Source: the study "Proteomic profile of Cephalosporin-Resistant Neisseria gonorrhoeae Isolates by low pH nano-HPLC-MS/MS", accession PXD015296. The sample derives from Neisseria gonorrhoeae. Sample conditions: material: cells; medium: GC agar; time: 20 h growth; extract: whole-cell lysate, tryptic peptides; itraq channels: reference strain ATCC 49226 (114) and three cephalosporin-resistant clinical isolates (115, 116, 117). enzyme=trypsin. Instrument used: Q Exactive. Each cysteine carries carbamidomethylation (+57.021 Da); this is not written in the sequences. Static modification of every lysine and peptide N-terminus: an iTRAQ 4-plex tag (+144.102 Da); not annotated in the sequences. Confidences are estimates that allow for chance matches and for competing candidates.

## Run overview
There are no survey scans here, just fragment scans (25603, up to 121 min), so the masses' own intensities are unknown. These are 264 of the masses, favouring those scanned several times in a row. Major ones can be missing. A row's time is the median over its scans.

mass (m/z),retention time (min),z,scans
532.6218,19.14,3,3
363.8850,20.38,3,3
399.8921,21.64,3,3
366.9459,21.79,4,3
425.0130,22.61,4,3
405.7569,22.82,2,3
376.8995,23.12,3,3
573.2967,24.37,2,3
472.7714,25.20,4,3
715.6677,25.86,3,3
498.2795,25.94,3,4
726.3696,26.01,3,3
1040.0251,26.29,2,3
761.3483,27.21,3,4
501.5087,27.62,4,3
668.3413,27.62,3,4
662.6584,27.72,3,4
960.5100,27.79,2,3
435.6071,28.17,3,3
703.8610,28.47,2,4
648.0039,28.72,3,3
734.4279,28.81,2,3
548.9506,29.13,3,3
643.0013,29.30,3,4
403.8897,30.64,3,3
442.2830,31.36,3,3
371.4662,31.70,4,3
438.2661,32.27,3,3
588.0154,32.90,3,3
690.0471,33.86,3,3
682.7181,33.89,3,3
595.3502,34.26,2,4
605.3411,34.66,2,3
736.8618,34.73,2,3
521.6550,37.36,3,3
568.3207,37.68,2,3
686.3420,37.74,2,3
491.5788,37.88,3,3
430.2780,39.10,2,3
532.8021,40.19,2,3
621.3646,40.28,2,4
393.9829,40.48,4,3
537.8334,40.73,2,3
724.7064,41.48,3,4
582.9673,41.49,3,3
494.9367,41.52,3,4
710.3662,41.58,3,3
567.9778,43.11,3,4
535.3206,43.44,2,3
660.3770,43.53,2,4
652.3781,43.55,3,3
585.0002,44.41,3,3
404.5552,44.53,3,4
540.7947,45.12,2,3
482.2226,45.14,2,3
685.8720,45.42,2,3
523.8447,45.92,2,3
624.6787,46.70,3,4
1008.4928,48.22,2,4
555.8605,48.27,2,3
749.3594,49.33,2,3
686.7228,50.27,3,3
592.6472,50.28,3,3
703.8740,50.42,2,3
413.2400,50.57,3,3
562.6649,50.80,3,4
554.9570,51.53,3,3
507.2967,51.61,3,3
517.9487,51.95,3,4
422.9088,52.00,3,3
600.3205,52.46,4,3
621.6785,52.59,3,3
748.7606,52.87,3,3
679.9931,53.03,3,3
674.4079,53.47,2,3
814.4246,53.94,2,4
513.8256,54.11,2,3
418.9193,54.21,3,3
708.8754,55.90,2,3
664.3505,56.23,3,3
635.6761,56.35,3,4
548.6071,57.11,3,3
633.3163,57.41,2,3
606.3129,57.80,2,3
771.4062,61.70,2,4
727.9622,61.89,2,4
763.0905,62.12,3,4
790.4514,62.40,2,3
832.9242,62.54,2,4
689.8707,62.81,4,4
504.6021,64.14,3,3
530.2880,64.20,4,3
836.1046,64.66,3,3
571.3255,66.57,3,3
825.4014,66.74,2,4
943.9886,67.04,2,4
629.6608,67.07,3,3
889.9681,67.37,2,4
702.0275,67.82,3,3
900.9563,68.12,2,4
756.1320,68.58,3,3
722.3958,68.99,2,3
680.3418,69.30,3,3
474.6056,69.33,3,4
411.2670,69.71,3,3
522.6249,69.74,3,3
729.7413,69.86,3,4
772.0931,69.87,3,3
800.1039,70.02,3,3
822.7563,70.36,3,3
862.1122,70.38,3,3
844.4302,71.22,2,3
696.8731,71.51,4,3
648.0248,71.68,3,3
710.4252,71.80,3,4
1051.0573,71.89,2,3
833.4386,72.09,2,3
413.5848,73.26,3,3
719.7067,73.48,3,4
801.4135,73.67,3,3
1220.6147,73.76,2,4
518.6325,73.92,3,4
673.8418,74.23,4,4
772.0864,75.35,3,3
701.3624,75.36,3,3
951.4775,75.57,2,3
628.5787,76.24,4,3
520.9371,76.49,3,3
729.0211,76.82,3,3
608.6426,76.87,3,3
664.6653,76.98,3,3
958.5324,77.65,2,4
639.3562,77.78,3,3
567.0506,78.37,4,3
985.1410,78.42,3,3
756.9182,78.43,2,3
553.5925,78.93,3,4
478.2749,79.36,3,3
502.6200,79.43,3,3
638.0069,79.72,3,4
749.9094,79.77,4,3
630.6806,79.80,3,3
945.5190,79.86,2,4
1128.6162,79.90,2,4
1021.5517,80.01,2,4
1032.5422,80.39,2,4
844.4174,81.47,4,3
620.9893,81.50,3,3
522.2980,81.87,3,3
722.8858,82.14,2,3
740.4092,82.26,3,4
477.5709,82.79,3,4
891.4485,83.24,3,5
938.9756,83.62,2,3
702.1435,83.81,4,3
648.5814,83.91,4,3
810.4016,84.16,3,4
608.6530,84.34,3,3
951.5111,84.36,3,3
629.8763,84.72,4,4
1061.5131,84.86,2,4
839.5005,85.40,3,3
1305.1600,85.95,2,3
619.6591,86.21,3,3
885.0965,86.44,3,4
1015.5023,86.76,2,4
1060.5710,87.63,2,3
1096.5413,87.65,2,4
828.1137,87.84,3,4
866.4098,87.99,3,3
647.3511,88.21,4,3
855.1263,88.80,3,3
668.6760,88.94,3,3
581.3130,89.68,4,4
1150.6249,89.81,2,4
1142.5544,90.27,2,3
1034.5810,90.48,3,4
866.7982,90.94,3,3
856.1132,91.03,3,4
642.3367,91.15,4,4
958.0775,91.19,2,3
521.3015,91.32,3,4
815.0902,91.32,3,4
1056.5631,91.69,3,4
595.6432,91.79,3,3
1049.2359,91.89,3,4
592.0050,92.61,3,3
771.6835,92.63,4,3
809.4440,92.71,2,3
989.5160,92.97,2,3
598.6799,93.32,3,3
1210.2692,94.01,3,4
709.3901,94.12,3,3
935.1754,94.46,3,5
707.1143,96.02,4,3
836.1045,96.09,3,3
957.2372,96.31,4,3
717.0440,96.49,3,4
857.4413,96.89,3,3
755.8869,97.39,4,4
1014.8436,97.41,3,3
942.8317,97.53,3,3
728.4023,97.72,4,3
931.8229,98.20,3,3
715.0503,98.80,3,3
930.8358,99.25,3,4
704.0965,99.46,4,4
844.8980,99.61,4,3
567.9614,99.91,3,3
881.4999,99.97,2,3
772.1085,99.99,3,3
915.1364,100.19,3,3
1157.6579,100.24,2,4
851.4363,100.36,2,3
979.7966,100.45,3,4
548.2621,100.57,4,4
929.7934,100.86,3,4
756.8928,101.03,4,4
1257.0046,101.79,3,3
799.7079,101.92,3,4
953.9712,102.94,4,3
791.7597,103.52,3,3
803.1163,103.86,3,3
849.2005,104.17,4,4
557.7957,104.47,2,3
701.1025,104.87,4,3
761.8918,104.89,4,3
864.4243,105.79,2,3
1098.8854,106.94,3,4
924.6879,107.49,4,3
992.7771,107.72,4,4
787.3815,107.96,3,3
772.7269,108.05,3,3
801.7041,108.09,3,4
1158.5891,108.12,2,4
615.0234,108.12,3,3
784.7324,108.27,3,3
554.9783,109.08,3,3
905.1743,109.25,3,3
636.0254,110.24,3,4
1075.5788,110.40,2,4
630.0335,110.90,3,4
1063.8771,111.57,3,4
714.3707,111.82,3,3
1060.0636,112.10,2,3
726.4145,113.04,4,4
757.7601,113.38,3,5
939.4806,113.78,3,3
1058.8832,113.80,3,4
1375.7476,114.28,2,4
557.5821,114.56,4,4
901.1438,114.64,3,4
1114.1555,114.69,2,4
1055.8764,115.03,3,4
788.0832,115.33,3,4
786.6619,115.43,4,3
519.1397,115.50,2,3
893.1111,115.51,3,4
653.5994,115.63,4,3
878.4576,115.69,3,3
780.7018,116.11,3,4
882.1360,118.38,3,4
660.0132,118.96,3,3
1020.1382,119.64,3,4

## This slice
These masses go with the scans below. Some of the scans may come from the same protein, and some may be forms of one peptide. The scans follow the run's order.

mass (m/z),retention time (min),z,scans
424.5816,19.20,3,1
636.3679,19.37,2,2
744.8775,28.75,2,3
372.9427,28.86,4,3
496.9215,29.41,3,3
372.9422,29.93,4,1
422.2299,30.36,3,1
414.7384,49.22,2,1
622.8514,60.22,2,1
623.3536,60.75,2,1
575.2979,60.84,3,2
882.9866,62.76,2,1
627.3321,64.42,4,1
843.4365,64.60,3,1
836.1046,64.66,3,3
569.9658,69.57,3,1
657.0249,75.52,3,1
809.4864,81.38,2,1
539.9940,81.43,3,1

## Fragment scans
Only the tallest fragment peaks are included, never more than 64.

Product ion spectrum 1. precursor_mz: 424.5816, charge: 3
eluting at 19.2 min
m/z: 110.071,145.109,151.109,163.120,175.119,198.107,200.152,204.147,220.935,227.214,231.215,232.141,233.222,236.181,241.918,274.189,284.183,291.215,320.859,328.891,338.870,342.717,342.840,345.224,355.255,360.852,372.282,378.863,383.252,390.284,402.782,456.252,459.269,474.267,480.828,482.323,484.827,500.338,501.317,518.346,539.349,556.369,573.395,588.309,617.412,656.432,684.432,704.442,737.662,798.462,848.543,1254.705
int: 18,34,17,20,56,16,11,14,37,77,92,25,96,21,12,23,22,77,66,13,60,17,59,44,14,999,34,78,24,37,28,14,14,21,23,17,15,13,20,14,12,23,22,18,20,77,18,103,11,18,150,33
Peaks accounted for: 145.11 is whole tag; 151.11 is b1(2+); 175.12 is y1; 274.19 is y2; 342.72 is b5(2+); 345.22 is y3; 372.28 is a2; 383.25 is b2-NH3; 456.25 is y4-H2O; 474.27 is y4; 482.32 is b3-NH3; 556.37 is b4; 588.31 is y5; 656.43 is a5; 684.43 is b5
Interpretation: RVVGQNEAVR
How sure: 90%
Source protein: Chaperone protein ClpB (clpB, A0AB74EGG2)

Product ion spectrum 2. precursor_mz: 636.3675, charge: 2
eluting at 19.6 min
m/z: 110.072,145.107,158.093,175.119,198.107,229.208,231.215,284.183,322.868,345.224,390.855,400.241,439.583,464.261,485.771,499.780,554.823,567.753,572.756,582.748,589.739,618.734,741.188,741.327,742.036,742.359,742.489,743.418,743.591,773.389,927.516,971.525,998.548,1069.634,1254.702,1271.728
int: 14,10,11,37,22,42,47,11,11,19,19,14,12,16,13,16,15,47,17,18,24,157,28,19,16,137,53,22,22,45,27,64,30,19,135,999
Peaks accounted for: 158.09 is y1-NH3; 175.12 is y1; 345.22 is y3; 464.26 is b7(2+); 499.78 is b8(2+); 773.39 is y7; 927.52 is b7; 971.53 is y9; 998.55 is b8; 1271.73 is parent
Interpretation: RVVGQNEAVR
How sure: 90%
Source protein: Chaperone protein ClpB (clpB, A0AB74EGG2)

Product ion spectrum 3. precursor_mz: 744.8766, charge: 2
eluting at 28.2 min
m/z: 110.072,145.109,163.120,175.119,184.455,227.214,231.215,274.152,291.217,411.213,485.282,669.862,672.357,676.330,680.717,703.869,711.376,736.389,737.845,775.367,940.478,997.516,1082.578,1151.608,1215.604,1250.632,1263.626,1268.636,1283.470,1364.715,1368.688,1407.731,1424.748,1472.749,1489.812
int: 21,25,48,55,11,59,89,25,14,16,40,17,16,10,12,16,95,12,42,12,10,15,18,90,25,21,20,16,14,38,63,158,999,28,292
Peaks accounted for: 110.07 is imm. H; 145.11 is whole tag; 175.12 is y1; 274.15 is b1; 411.21 is b2; 485.28 is y4-CH4SO; 711.38 is y6-CH4SO; 775.37 is y6; 940.48 is b6; 1151.61 is y9-CH4SO; 1215.60 is y9; 1250.63 is b9-CH4SO
Interpretation: EHFRPEM[Oxidation]INR
How sure: 90%
Source protein: Chaperone protein ClpB (clpB, A0AB74EGG2)

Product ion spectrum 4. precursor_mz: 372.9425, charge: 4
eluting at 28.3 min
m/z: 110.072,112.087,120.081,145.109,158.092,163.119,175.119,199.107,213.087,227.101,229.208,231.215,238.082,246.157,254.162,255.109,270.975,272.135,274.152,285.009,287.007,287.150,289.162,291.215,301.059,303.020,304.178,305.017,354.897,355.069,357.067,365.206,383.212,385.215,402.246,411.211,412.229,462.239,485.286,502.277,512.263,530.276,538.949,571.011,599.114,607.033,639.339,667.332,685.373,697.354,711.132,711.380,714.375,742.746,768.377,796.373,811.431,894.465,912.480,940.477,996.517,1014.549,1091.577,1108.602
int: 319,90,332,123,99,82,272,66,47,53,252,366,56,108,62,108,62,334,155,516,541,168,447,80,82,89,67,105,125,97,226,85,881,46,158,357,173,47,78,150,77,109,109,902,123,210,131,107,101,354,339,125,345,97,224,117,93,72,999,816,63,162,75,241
Same neutral mass as scan 3, in a different charge state and at about the same time. The peaks in common include that scan's b1, b2, b6 and y1.
Peaks accounted for: 110.07 is imm. H; 112.09 is imm. R-NH3; 120.08 is imm. F; 145.11 is whole tag; 158.09 is y1-NH3; 175.12 is y1; 246.16 is a1; 272.14 is y2-NH3; 274.15 is b1; 289.16 is y2; 383.21 is a2; 385.22 is y3-NH3; 402.25 is y3; 411.21 is b2; 485.29 is y4-CH4SO; 530.28 is FRPE internal; 697.35 is b4-NH3; 711.38 is y6-CH4SO; 714.38 is b4; 811.43 is b5; 912.48 is a6; 940.48 is b6; 1014.55 is y8-CH4SO
Interpretation: EHFRPEM[Oxidation]INR
How sure: 99%
Source protein: Chaperone protein ClpB (clpB, A0AB74EGG2)

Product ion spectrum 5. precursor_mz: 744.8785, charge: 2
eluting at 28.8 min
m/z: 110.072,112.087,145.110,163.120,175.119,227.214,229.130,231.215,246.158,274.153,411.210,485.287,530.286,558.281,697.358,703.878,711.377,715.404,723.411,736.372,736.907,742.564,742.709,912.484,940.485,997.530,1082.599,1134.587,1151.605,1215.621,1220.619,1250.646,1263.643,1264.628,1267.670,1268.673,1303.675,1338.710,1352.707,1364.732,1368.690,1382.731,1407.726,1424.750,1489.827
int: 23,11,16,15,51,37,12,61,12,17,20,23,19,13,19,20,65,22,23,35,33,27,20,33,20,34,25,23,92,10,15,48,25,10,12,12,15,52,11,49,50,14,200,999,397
Same neutral mass as scan 4, in a different charge state and at about the same time. Shared peaks include scan 4's b1, b2, b6 and y1.
Peaks accounted for: 110.07 is imm. H; 112.09 is imm. R-NH3; 145.11 is whole tag; 175.12 is y1; 246.16 is a1; 274.15 is b1; 411.21 is b2; 485.29 is y4-CH4SO; 530.29 is a3; 558.28 is b3; 697.36 is b4-NH3; 711.38 is y6-CH4SO; 736.37 is parent-NH3(2+); 912.48 is a6; 940.49 is b6; 1151.61 is y9-CH4SO; 1215.62 is y9; 1250.65 is b9-CH4SO
Interpretation: EHFRPEM[Oxidation]INR
How sure: 90%
Source protein: Chaperone protein ClpB (clpB, A0AB74EGG2)

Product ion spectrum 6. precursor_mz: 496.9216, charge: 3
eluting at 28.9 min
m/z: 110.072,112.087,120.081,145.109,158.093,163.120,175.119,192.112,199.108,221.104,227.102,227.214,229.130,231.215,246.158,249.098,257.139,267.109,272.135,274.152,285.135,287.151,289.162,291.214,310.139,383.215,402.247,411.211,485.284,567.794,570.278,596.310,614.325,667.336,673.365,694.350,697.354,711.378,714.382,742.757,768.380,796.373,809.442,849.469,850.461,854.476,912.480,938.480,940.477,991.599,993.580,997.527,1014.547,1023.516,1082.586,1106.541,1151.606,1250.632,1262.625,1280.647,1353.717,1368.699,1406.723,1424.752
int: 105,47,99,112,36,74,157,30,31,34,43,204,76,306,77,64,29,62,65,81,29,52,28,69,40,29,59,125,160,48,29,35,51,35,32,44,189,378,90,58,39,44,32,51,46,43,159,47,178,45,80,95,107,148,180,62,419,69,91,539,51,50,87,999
Same neutral mass as scan 5, in a different charge state and at about the same time. Recurring here: that scan's b1, b2, b6 and y1.
Peaks accounted for: 110.07 is imm. H; 112.09 is imm. R-NH3; 120.08 is imm. F; 145.11 is whole tag; 158.09 is y1-NH3; 175.12 is y1; 246.16 is a1; 272.14 is y2-NH3; 274.15 is b1; 289.16 is y2; 383.22 is a2; 402.25 is y3; 411.21 is b2; 485.28 is y4-CH4SO; 614.33 is y5-CH4SO; 697.35 is b4-NH3; 711.38 is y6-CH4SO; 714.38 is b4; 912.48 is a6; 940.48 is b6; 1014.55 is y8-CH4SO; 1023.52 is b7-CH4SO; 1151.61 is y9-CH4SO
Interpretation: EHFRPEM[Oxidation]INR
How sure: 99%
Source protein: Chaperone protein ClpB (clpB, A0AB74EGG2)

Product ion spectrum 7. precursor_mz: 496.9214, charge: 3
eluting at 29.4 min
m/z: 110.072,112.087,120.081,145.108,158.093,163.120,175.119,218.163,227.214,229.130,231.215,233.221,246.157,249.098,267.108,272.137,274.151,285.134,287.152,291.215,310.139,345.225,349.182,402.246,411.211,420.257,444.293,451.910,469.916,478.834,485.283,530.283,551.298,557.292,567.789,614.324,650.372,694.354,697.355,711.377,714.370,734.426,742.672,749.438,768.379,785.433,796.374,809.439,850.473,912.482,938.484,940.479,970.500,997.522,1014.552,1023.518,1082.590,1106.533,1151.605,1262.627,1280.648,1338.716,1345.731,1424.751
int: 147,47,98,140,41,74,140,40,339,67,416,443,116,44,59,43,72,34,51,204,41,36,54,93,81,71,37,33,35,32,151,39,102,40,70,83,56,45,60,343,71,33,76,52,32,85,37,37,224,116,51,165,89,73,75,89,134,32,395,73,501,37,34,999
The same neutral mass as scan 5, in a different charge state. Recurring here: that scan's b1, b2, b6 and y1.
Peaks accounted for: 110.07 is imm. H; 112.09 is imm. R-NH3; 120.08 is imm. F; 145.11 is whole tag; 158.09 is y1-NH3; 175.12 is y1; 246.16 is a1; 272.14 is y2-NH3; 274.15 is b1; 349.18 is b4-NH3(2+); 402.25 is y3; 411.21 is b2; 485.28 is y4-CH4SO; 530.28 is a3; 614.32 is y5-CH4SO; 697.36 is b4-NH3; 711.38 is y6-CH4SO; 912.48 is a6; 940.48 is b6; 1014.55 is y8-CH4SO; 1023.52 is b7-CH4SO; 1151.61 is y9-CH4SO
Interpretation: EHFRPEM[Oxidation]INR
How sure: 99%
Source protein: Chaperone protein ClpB (clpB, A0AB74EGG2)

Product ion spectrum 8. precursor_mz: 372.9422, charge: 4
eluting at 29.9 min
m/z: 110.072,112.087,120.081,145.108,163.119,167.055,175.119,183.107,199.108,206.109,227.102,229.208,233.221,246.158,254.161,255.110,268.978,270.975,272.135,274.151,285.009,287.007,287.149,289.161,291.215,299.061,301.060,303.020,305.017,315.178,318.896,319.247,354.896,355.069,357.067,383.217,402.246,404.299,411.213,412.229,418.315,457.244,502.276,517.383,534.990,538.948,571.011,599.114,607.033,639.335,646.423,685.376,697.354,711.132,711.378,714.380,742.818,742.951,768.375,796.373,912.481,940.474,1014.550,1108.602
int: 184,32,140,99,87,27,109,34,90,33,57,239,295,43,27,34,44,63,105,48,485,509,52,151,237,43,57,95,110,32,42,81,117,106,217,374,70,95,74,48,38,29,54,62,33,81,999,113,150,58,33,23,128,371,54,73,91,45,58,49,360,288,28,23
Same neutral mass as scan 3, at another charge, but 2 min later. Recurring here: scan 3's b1, b2, b6 and y1.
Peaks accounted for: 110.07 is imm. H; 112.09 is imm. R-NH3; 120.08 is imm. F; 145.11 is whole tag; 175.12 is y1; 206.11 is b2(2+); 246.16 is a1; 272.14 is y2-NH3; 274.15 is b1; 289.16 is y2; 383.22 is a2; 402.25 is y3; 411.21 is b2; 697.35 is b4-NH3; 711.38 is y6-CH4SO; 714.38 is b4; 912.48 is a6; 940.47 is b6; 1014.55 is y8-CH4SO
Interpretation: EHFRPEM[Oxidation]INR
How sure: 99%
Source protein: Chaperone protein ClpB (clpB, A0AB74EGG2)

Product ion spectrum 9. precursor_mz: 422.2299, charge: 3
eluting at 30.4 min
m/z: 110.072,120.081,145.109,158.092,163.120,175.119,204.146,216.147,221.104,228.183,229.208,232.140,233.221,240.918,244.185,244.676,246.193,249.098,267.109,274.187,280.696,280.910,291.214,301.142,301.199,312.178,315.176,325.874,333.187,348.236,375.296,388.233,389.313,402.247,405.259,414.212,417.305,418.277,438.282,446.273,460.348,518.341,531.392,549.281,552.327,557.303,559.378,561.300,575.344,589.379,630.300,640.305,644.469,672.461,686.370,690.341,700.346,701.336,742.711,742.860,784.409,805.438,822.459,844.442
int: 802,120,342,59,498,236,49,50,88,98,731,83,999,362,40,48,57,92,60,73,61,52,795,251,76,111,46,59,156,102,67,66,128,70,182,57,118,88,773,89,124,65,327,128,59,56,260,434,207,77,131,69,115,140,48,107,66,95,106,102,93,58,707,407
Peaks accounted for: 110.07 is imm. H; 120.08 is imm. F; 145.11 is whole tag; 204.15 is a1; 232.14 is b1; 274.19 is y1-NH3; 291.21 is y1; 315.18 is b2-H2O; 333.19 is b2; 418.28 is a3; 438.28 is y2; 446.27 is b3; 561.30 is b4; 575.34 is y3; 686.37 is y4-H2O; 690.34 is b5
Interpretation: STIDEHFK
How sure: 99%
Source protein: Uncharacterized protein (E8M63_06005, A0AAX2TQ24)
Another precursor seems to contribute: KAALALNK [z=3] - 405.26 is y2; 518.34 is y3; 559.38 is b3; 589.38 is y4; 672.46 is b4

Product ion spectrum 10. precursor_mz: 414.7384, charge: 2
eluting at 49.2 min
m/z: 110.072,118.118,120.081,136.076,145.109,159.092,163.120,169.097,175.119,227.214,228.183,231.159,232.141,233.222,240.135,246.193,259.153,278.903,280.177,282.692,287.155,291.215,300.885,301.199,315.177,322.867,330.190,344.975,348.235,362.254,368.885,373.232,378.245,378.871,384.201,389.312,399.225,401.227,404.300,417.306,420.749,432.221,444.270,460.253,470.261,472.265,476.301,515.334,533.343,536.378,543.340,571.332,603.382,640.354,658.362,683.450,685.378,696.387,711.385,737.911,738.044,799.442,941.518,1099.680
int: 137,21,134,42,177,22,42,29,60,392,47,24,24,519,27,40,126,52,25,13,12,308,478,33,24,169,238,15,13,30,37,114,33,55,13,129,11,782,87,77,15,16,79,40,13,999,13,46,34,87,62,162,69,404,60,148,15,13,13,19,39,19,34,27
Peaks accounted for: no assignments
Interpretation: unidentified

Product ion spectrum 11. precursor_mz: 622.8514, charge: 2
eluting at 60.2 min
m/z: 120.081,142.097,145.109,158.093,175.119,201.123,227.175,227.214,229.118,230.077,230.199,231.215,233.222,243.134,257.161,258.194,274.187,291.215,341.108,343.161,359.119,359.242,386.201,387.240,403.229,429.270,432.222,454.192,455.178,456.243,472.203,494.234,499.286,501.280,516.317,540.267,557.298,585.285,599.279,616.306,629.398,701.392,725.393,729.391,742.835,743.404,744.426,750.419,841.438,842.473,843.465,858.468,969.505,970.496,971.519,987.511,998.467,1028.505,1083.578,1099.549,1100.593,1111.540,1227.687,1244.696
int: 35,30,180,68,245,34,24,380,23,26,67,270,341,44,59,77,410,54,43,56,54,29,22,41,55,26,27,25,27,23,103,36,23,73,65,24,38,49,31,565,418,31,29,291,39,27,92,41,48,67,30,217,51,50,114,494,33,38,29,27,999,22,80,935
Peaks accounted for: 145.11 is whole tag; 158.09 is y1-NH3; 175.12 is y1; 201.12 is DL-CO internal; 227.18 is LI internal; 229.12 is DL internal; 230.08 is ND internal; 230.20 is a1; 243.13 is IE internal; 257.16 is y2-NH3; 258.19 is b1; 274.19 is y2; 341.11 is END-H2O internal; 343.16 is NDL internal; 359.12 is END internal; 359.24 is a2; 386.20 is y3-NH3; 387.24 is b2; 403.23 is y3; 456.24 is NDLI internal; 472.20 is ENDL internal; 499.29 is y4-NH3; 501.28 is b3; 516.32 is y4; 599.28 is b4-NH3; 616.31 is b4; 629.40 is y5; 701.39 is a5; 729.39 is b5; 744.43 is y6; 841.44 is y7-NH3; 842.47 is b6; 858.47 is y7; 969.51 is y8-H2O; 971.52 is b7; 987.51 is y8; 1244.70 is parent
Interpretation: LENDLIEVR
How sure: 99%
Source protein: MafB alternative C terminus (NCTC11421_00443, A0A378VVZ5)

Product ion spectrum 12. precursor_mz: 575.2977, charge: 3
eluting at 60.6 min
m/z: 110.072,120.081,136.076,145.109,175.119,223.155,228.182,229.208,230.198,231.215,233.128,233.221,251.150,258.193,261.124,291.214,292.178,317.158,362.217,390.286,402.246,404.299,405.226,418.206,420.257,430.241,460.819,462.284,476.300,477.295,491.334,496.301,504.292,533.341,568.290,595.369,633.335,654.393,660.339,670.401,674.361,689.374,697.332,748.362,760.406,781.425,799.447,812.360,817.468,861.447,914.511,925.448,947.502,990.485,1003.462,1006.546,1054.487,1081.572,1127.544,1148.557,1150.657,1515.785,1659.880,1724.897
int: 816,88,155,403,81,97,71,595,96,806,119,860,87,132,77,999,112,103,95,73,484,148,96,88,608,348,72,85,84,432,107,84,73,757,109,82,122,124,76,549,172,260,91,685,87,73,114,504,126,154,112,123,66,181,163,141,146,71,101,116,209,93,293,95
Peaks accounted for: 110.07 is imm. H; 136.08 is imm. Y; 145.11 is whole tag; 223.16 is HL-CO internal; 230.20 is a1; 251.15 is HL internal; 258.19 is b1; 291.21 is y1; 402.25 is y2-H2O; 405.23 is b2; 420.26 is y2; 504.29 is b3-CH4SO; 533.34 is y3; 568.29 is b3; 633.34 is b4-CH4SO; 660.34 is y9(2+); 670.40 is y4; 697.33 is b4; 748.36 is b5-CH4SO; 781.43 is y5-H2O; 799.45 is y5; 812.36 is b5; 861.45 is b6-CH4SO; 925.45 is b6; 990.49 is b7-CH4SO; 1054.49 is b7; 1127.54 is b8-CH4SO
Interpretation: LM[Oxidation]YEDLEHLEK
How sure: 99%
Source protein: Chaperone protein ClpB (clpB, A0AB74EGG2)

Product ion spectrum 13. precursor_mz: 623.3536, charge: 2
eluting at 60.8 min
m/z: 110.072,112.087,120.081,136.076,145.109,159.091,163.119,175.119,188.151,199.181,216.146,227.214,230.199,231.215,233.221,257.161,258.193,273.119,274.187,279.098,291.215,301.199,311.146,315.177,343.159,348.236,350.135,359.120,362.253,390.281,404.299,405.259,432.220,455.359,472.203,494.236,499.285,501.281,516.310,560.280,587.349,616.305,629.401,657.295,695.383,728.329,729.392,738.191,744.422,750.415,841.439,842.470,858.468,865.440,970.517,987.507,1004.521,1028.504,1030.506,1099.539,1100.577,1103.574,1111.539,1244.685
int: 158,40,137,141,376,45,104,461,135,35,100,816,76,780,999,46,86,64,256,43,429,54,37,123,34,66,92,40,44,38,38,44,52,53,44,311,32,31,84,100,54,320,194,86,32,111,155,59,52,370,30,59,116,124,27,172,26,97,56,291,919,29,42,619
Peaks accounted for: 112.09 is imm. R-NH3; 145.11 is whole tag; 175.12 is y1; 230.20 is a1; 257.16 is y2-NH3; 258.19 is b1; 274.19 is y2; 343.16 is NDL internal; 359.12 is END internal; 472.20 is ENDL internal; 499.29 is y4-NH3; 501.28 is b3; 516.31 is y4; 616.31 is b4; 629.40 is y5; 729.39 is b5; 744.42 is y6; 841.44 is y7-NH3; 842.47 is b6; 858.47 is y7; 987.51 is y8
Interpretation: LENDLIEVR with an M+1 precursor
How sure: 99%
Source protein: MafB alternative C terminus (NCTC11421_00443, A0A378VVZ5)

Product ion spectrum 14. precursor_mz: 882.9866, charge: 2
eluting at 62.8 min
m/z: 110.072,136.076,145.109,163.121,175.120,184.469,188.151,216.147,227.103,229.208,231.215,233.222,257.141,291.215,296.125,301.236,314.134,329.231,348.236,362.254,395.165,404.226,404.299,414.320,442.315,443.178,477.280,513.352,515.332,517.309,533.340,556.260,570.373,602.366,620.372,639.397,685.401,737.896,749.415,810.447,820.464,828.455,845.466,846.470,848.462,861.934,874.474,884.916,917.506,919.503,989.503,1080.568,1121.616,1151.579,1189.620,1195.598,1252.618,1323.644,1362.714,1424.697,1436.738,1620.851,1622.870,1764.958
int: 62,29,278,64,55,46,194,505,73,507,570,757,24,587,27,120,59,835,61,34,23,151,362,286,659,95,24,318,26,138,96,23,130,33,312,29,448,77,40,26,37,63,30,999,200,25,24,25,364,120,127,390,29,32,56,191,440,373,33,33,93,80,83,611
Peaks accounted for: 136.08 is imm. Y; 145.11 is whole tag; 188.15 is a1; 216.15 is b1; 227.10 is PE internal; 291.22 is y1; 296.13 is PES-H2O internal; 301.24 is a2; 314.13 is PES internal; 329.23 is b2; 404.30 is y2; 414.32 is a3; 442.32 is b3; 443.18 is PESE internal; 513.35 is b4; 515.33 is y3-H2O; 533.34 is y3; 556.26 is PESEI internal; 570.37 is b5; 602.37 is y4-H2O; 620.37 is y4; 685.40 is b6; 749.42 is y5; 820.46 is a7; 828.46 is y6-H2O; 846.47 is y6; 848.46 is b7; 874.47 is parent-NH3(2+); 917.51 is y7; 919.50 is b8; 1080.57 is y8; 1195.60 is y9; 1252.62 is y10; 1323.64 is y11; 1436.74 is y12; 1764.96 is parent
Interpretation: ALLAGN[Deamidated]YAPESEIK
How sure: 99%
Source protein: Chaperone protein ClpB (clpB, A0AB74EGG2)

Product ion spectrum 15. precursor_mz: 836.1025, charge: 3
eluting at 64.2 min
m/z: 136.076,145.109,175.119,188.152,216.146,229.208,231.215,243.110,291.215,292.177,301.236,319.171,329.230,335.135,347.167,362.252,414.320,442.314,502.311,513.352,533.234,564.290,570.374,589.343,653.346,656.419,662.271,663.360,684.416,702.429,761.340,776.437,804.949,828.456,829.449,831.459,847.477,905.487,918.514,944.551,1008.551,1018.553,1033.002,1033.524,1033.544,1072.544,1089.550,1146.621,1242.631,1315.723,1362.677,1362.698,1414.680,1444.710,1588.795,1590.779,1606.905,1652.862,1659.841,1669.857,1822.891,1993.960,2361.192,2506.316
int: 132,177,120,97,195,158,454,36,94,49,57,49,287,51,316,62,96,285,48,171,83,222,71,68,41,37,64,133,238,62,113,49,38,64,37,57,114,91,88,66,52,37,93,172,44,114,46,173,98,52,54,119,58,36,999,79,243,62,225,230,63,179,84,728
Compared with scan 14, the neutral mass is about 741.33 Da heavier. Recurring here: that scan's b1, b2, b3, b4 and b5. Shifted by that mass: that scan's y10 to 1993.96 (y17 here).
Peaks accounted for: 136.08 is imm. Y; 145.11 is whole tag; 175.12 is y1; 188.15 is a1; 216.15 is b1; 243.11 is AGN internal; 301.24 is a2; 329.23 is b2; 335.14 is GNY internal; 347.17 is y3; 414.32 is a3; 442.31 is b3; 513.35 is b4; 533.23 is y5; 570.37 is b5; 656.42 is a6; 662.27 is y6; 684.42 is b6; 761.34 is y7; 828.46 is PESEIK internal; 847.48 is b7; 918.51 is b8; 1033.00 is y18(2+); 1033.54 is y8; 1089.55 is y19(2+); 1146.62 is y9; 1362.70 is y11; 1588.80 is y13; 1659.84 is y14; 1822.89 is y15; 1993.96 is y17; 2506.32 is parent
Interpretation: ALLAGNYAPESEIKVEADGDR
How sure: 99%
Source protein: Chaperone protein ClpB (clpB, A0AB74EGG2)
Another precursor seems to contribute: FTGNVLEISGM[Oxidation]AK [z=2] - 291.22 is y1; 362.25 is y2; 564.29 is b4; 663.36 is b5; 776.44 is b6; 905.49 is b7; 1008.55 is y8

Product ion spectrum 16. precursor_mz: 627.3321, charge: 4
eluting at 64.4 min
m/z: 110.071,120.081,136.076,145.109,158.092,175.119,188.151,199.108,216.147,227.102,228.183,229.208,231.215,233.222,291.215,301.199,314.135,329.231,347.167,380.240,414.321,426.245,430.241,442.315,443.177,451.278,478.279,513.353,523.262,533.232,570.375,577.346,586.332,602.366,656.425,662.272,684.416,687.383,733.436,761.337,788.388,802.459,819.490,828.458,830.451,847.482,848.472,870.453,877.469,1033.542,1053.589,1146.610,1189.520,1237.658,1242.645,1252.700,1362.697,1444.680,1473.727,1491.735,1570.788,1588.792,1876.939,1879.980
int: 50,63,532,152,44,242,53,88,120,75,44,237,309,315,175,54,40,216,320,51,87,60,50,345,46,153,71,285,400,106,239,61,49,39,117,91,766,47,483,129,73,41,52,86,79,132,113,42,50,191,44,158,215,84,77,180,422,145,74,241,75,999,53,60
Same neutral mass as scan 15, in a different charge state and at about the same time. Recurring here: that scan's y1, y3, y5, y6, y7, y8, y11 and y13.
Peaks accounted for: 136.08 is imm. Y; 145.11 is whole tag; 158.09 is y1-NH3; 175.12 is y1; 188.15 is a1; 199.11 is PE-CO internal; 216.15 is b1; 227.10 is PE internal; 314.14 is PES internal; 329.23 is b2; 347.17 is y3; 414.32 is a3; 442.32 is b3; 443.18 is PESE internal; 513.35 is b4; 533.23 is y5; 570.38 is b5; 602.37 is SEIK internal; 656.43 is a6; 662.27 is y6; 684.42 is b6; 761.34 is y7; 819.49 is a7; 828.46 is PESEIK internal; 830.45 is b7-NH3; 847.48 is b7; 1033.54 is y8; 1362.70 is y11; 1473.73 is y12-H2O; 1491.74 is y12; 1570.79 is y13-H2O; 1588.79 is y13
Interpretation: ALLAGNYAPESEIKVEADGDR
How sure: 99%
Source protein: Chaperone protein ClpB (clpB, A0AB74EGG2)

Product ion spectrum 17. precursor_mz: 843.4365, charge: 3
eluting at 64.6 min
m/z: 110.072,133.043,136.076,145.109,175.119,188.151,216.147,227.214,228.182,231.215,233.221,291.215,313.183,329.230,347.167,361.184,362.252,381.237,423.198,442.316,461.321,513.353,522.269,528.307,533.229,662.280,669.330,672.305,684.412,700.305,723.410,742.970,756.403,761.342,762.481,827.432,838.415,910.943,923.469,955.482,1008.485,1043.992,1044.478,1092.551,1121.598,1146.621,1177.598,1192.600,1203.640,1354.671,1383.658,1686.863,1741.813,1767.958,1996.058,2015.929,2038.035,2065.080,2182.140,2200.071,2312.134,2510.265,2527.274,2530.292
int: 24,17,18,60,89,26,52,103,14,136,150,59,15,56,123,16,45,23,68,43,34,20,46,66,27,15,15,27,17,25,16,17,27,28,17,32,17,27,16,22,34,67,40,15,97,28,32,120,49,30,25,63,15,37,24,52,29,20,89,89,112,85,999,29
Against scan 16, the neutral mass is about 21.99 Da heavier. Shared peaks include scan 16's b3, b4, b6, y1, y3, y5, y6 and y7.
Peaks accounted for: 136.08 is imm. Y; 145.11 is whole tag; 175.12 is y1; 188.15 is a1; 216.15 is b1; 329.23 is b2; 347.17 is y3; 442.32 is b3; 513.35 is b4; 533.23 is y5; 662.28 is y6; 684.41 is b6; 761.34 is y7; 1008.49 is y17(2+); 1043.99 is y18(2+); 1146.62 is y9; 1177.60 is b20(2+); 1767.96 is b14; 1996.06 is b16; 2015.93 is y17; 2182.14 is b18; 2200.07 is y19
Interpretation: ALLAGNYAPESEIKVEADGDR + a sodium ion in place of a proton (+21.982 Da) (site open)
How sure: 90%
Source protein: Chaperone protein ClpB (clpB, A0AB74EGG2)

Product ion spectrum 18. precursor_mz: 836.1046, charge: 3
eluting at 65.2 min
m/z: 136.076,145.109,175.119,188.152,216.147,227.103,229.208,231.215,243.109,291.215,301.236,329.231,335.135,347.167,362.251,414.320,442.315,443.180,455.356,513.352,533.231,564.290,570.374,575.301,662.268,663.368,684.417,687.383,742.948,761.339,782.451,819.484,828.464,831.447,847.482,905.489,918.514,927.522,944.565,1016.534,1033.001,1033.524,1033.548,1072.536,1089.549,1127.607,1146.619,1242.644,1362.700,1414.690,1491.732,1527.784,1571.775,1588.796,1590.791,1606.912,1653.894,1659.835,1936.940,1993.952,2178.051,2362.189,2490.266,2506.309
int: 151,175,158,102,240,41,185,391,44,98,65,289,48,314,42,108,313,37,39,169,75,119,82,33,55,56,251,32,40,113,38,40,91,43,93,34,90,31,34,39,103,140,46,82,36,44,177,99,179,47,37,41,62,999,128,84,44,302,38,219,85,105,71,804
Same precursor as scan 15. The peaks in common include that scan's y8, y9, y11, y13, y14, y17, y18(2+) and y19(2+).
Peaks accounted for: 136.08 is imm. Y; 145.11 is whole tag; 175.12 is y1; 188.15 is a1; 216.15 is b1; 227.10 is PE internal; 243.11 is AGN internal; 301.24 is a2; 329.23 is b2; 335.14 is GNY internal; 347.17 is y3; 414.32 is a3; 442.32 is b3; 443.18 is PESE internal; 513.35 is b4; 533.23 is y5; 570.37 is b5; 662.27 is y6; 684.42 is b6; 761.34 is y7; 819.48 is a7; 828.46 is PESEIK internal; 847.48 is b7; 918.51 is b8; 1033.00 is y18(2+); 1033.55 is y8; 1089.55 is y19(2+); 1146.62 is y9; 1362.70 is y11; 1491.73 is y12; 1571.78 is y13-NH3; 1588.80 is y13; 1659.84 is y14; 1936.94 is y16; 1993.95 is y17; 2506.31 is parent
Interpretation: ALLAGNYAPESEIKVEADGDR
How sure: 99%
Source protein: Chaperone protein ClpB (clpB, A0AB74EGG2)

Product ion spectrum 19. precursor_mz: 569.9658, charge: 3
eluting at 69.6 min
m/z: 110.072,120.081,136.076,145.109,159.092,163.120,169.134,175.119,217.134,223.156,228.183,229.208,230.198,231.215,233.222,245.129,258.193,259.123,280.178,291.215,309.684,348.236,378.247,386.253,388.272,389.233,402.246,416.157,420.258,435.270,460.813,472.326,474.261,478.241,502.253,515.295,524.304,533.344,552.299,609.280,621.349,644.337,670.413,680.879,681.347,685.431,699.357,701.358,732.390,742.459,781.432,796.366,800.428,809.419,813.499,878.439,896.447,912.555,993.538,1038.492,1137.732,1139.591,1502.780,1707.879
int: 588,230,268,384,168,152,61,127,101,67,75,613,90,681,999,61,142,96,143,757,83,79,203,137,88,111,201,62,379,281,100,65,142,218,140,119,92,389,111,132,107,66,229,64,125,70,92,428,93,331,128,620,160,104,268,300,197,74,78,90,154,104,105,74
Against scan 12, this peptide measures about 16.00 Da lighter. Shared peaks include scan 12's b1, y1, y2 and y3. Shifted by that mass: that scan's b2 to 389.23, b3 to 552.30, b4 to 681.35, b5 to 796.37, b7 to 1038.49.
Peaks accounted for: 110.07 is imm. H; 136.08 is imm. Y; 145.11 is whole tag; 230.20 is a1; 258.19 is b1; 291.22 is y1; 389.23 is b2; 402.25 is y2-H2O; 420.26 is y2; 524.30 is a3; 533.34 is y3; 552.30 is b3; 681.35 is b4; 781.43 is y5-H2O; 796.37 is b5; 1038.49 is b7; 1707.88 is parent
Interpretation: LMYEDLEHLEK
How sure: 99%
Source protein: Chaperone protein ClpB (clpB, A0AB74EGG2)

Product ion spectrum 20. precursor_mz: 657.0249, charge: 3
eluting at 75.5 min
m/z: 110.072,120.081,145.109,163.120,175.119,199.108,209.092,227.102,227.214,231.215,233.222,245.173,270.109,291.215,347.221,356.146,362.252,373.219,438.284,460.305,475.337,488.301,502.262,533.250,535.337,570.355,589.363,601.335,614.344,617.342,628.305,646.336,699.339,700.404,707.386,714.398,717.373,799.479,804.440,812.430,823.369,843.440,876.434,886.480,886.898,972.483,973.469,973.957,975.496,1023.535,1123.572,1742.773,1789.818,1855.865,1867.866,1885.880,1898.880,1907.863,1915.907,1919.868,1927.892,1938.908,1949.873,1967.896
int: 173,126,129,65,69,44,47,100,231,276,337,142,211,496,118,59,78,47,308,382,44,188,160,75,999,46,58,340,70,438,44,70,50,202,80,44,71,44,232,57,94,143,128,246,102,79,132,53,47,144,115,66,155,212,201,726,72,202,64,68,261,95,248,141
Peaks accounted for: 110.07 is imm. H; 120.08 is imm. F; 145.11 is whole tag; 175.12 is y1; 373.22 is b2; 502.26 is b3; 601.34 is b4; 699.34 is y6-NH3; 700.40 is b5; 799.48 is b6; 812.43 is y7-NH3; 886.48 is y8; 1023.54 is y9
Interpretation: IDEVVVFHGLDQANIR
How sure: 99%
Source protein: Chaperone protein ClpB (clpB, A0AB74EGG2)

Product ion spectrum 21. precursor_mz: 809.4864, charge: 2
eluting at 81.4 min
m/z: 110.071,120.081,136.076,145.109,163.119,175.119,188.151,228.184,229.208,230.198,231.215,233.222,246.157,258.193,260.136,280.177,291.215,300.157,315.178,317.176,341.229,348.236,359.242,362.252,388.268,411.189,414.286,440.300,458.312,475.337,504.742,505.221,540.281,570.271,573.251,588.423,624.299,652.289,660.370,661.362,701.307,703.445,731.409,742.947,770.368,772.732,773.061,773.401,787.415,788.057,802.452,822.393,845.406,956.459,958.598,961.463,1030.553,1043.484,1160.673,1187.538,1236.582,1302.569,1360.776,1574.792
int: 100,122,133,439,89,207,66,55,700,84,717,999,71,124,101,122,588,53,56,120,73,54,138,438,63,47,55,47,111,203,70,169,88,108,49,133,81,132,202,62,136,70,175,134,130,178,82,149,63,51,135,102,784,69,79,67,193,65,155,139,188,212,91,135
Peaks accounted for: 145.11 is whole tag; 230.20 is a1; 258.19 is b1; 291.22 is y1; 300.16 is ALD internal; 341.23 is b2-H2O; 359.24 is b2; 362.25 is y2; 440.30 is b3-H2O; 458.31 is b3; 475.34 is y3; 588.42 is y4; 660.37 is b5; 703.45 is y5; 731.41 is b6; 802.45 is b7; 958.60 is y8; 1030.55 is b9; 1160.67 is y10; 1360.78 is y12
Interpretation: LTVSDAALDIIAK
How sure: 99%
Source protein: Chaperone protein ClpB (clpB, A0AB74EGG2)

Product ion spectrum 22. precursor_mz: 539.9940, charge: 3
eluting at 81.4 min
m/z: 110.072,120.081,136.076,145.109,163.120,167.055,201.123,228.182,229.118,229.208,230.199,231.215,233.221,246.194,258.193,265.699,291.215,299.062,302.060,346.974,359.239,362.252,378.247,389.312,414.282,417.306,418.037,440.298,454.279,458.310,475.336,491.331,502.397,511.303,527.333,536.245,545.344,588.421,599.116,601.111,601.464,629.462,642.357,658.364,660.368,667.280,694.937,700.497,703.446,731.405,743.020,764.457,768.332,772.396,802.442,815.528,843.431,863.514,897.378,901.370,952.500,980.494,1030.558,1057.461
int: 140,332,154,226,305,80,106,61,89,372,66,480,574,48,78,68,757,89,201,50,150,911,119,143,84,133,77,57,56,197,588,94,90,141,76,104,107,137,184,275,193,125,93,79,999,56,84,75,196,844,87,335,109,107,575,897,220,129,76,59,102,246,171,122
Same neutral mass as scan 21, in a different charge state and at about the same time. Shared peaks include scan 21's b6, b7, b9, y1, y2, y3, y4 and y5.
Peaks accounted for: 145.11 is whole tag; 201.12 is TV internal; 229.12 is LD internal; 230.20 is a1; 258.19 is b1; 291.22 is y1; 359.24 is b2; 362.25 is y2; 440.30 is b3-H2O; 458.31 is b3; 475.34 is y3; 527.33 is b4-H2O; 545.34 is b4; 588.42 is y4; 642.36 is b5-H2O; 660.37 is b5; 703.45 is y5; 731.41 is b6; 802.44 is b7; 1030.56 is b9
Interpretation: LTVSDAALDIIAK
How sure: 99%
Source protein: Chaperone protein ClpB (clpB, A0AB74EGG2)
Another precursor seems to contribute: QLEEAGAHVVYGVFGYK [z=4] - 454.28 is y2; 511.30 is y3; 658.36 is y4; 772.40 is b6; 843.43 is b7; 980.49 is b8

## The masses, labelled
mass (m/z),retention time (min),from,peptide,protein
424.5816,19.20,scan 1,RVVGQNEAVR,clpB
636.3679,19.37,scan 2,RVVGQNEAVR,clpB
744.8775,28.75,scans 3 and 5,EHFRPEM[Oxidation]INR,clpB
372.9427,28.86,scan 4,EHFRPEM[Oxidation]INR,clpB
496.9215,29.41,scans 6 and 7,EHFRPEM[Oxidation]INR,clpB
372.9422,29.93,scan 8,EHFRPEM[Oxidation]INR,clpB
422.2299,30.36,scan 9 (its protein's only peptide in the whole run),STIDEHFK,Uncharacterized protein (A0AAX2TQ24) (rests on one peptide)
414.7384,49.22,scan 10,unknown,-
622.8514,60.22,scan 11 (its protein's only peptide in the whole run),LENDLIEVR,MafB alternative C terminus (A0A378VVZ5) (rests on one peptide)
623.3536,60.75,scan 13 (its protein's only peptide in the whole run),LENDLIEVR with an M+1 precursor,MafB alternative C terminus (A0A378VVZ5) (rests on one peptide)
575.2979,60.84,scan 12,LM[Oxidation]YEDLEHLEK,clpB
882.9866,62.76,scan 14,ALLAGN[Deamidated]YAPESEIK,clpB
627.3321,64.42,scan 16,ALLAGNYAPESEIKVEADGDR,clpB
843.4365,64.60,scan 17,"ALLAGNYAPESEIKVEADGDR, carrying a sodium ion in place of a proton (+21.982 Da) at an undetermined site",clpB
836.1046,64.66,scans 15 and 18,ALLAGNYAPESEIKVEADGDR,clpB
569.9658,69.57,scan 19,LMYEDLEHLEK,clpB
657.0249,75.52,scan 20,IDEVVVFHGLDQANIR,clpB
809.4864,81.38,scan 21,LTVSDAALDIIAK,clpB
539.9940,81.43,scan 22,LTVSDAALDIIAK,clpB

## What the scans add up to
- Scans 1, 2, 3, 4, 5, 6, 7, 8, 12, 14, 15, 16, 17, 18, 19, 20, 21 and 22: 7 peptides of Chaperone protein ClpB (clpB, A0AB74EGG2). These scans cover residues 501-511, 573-582, 750-775, 796-808 and 835-855 of its 859 residues.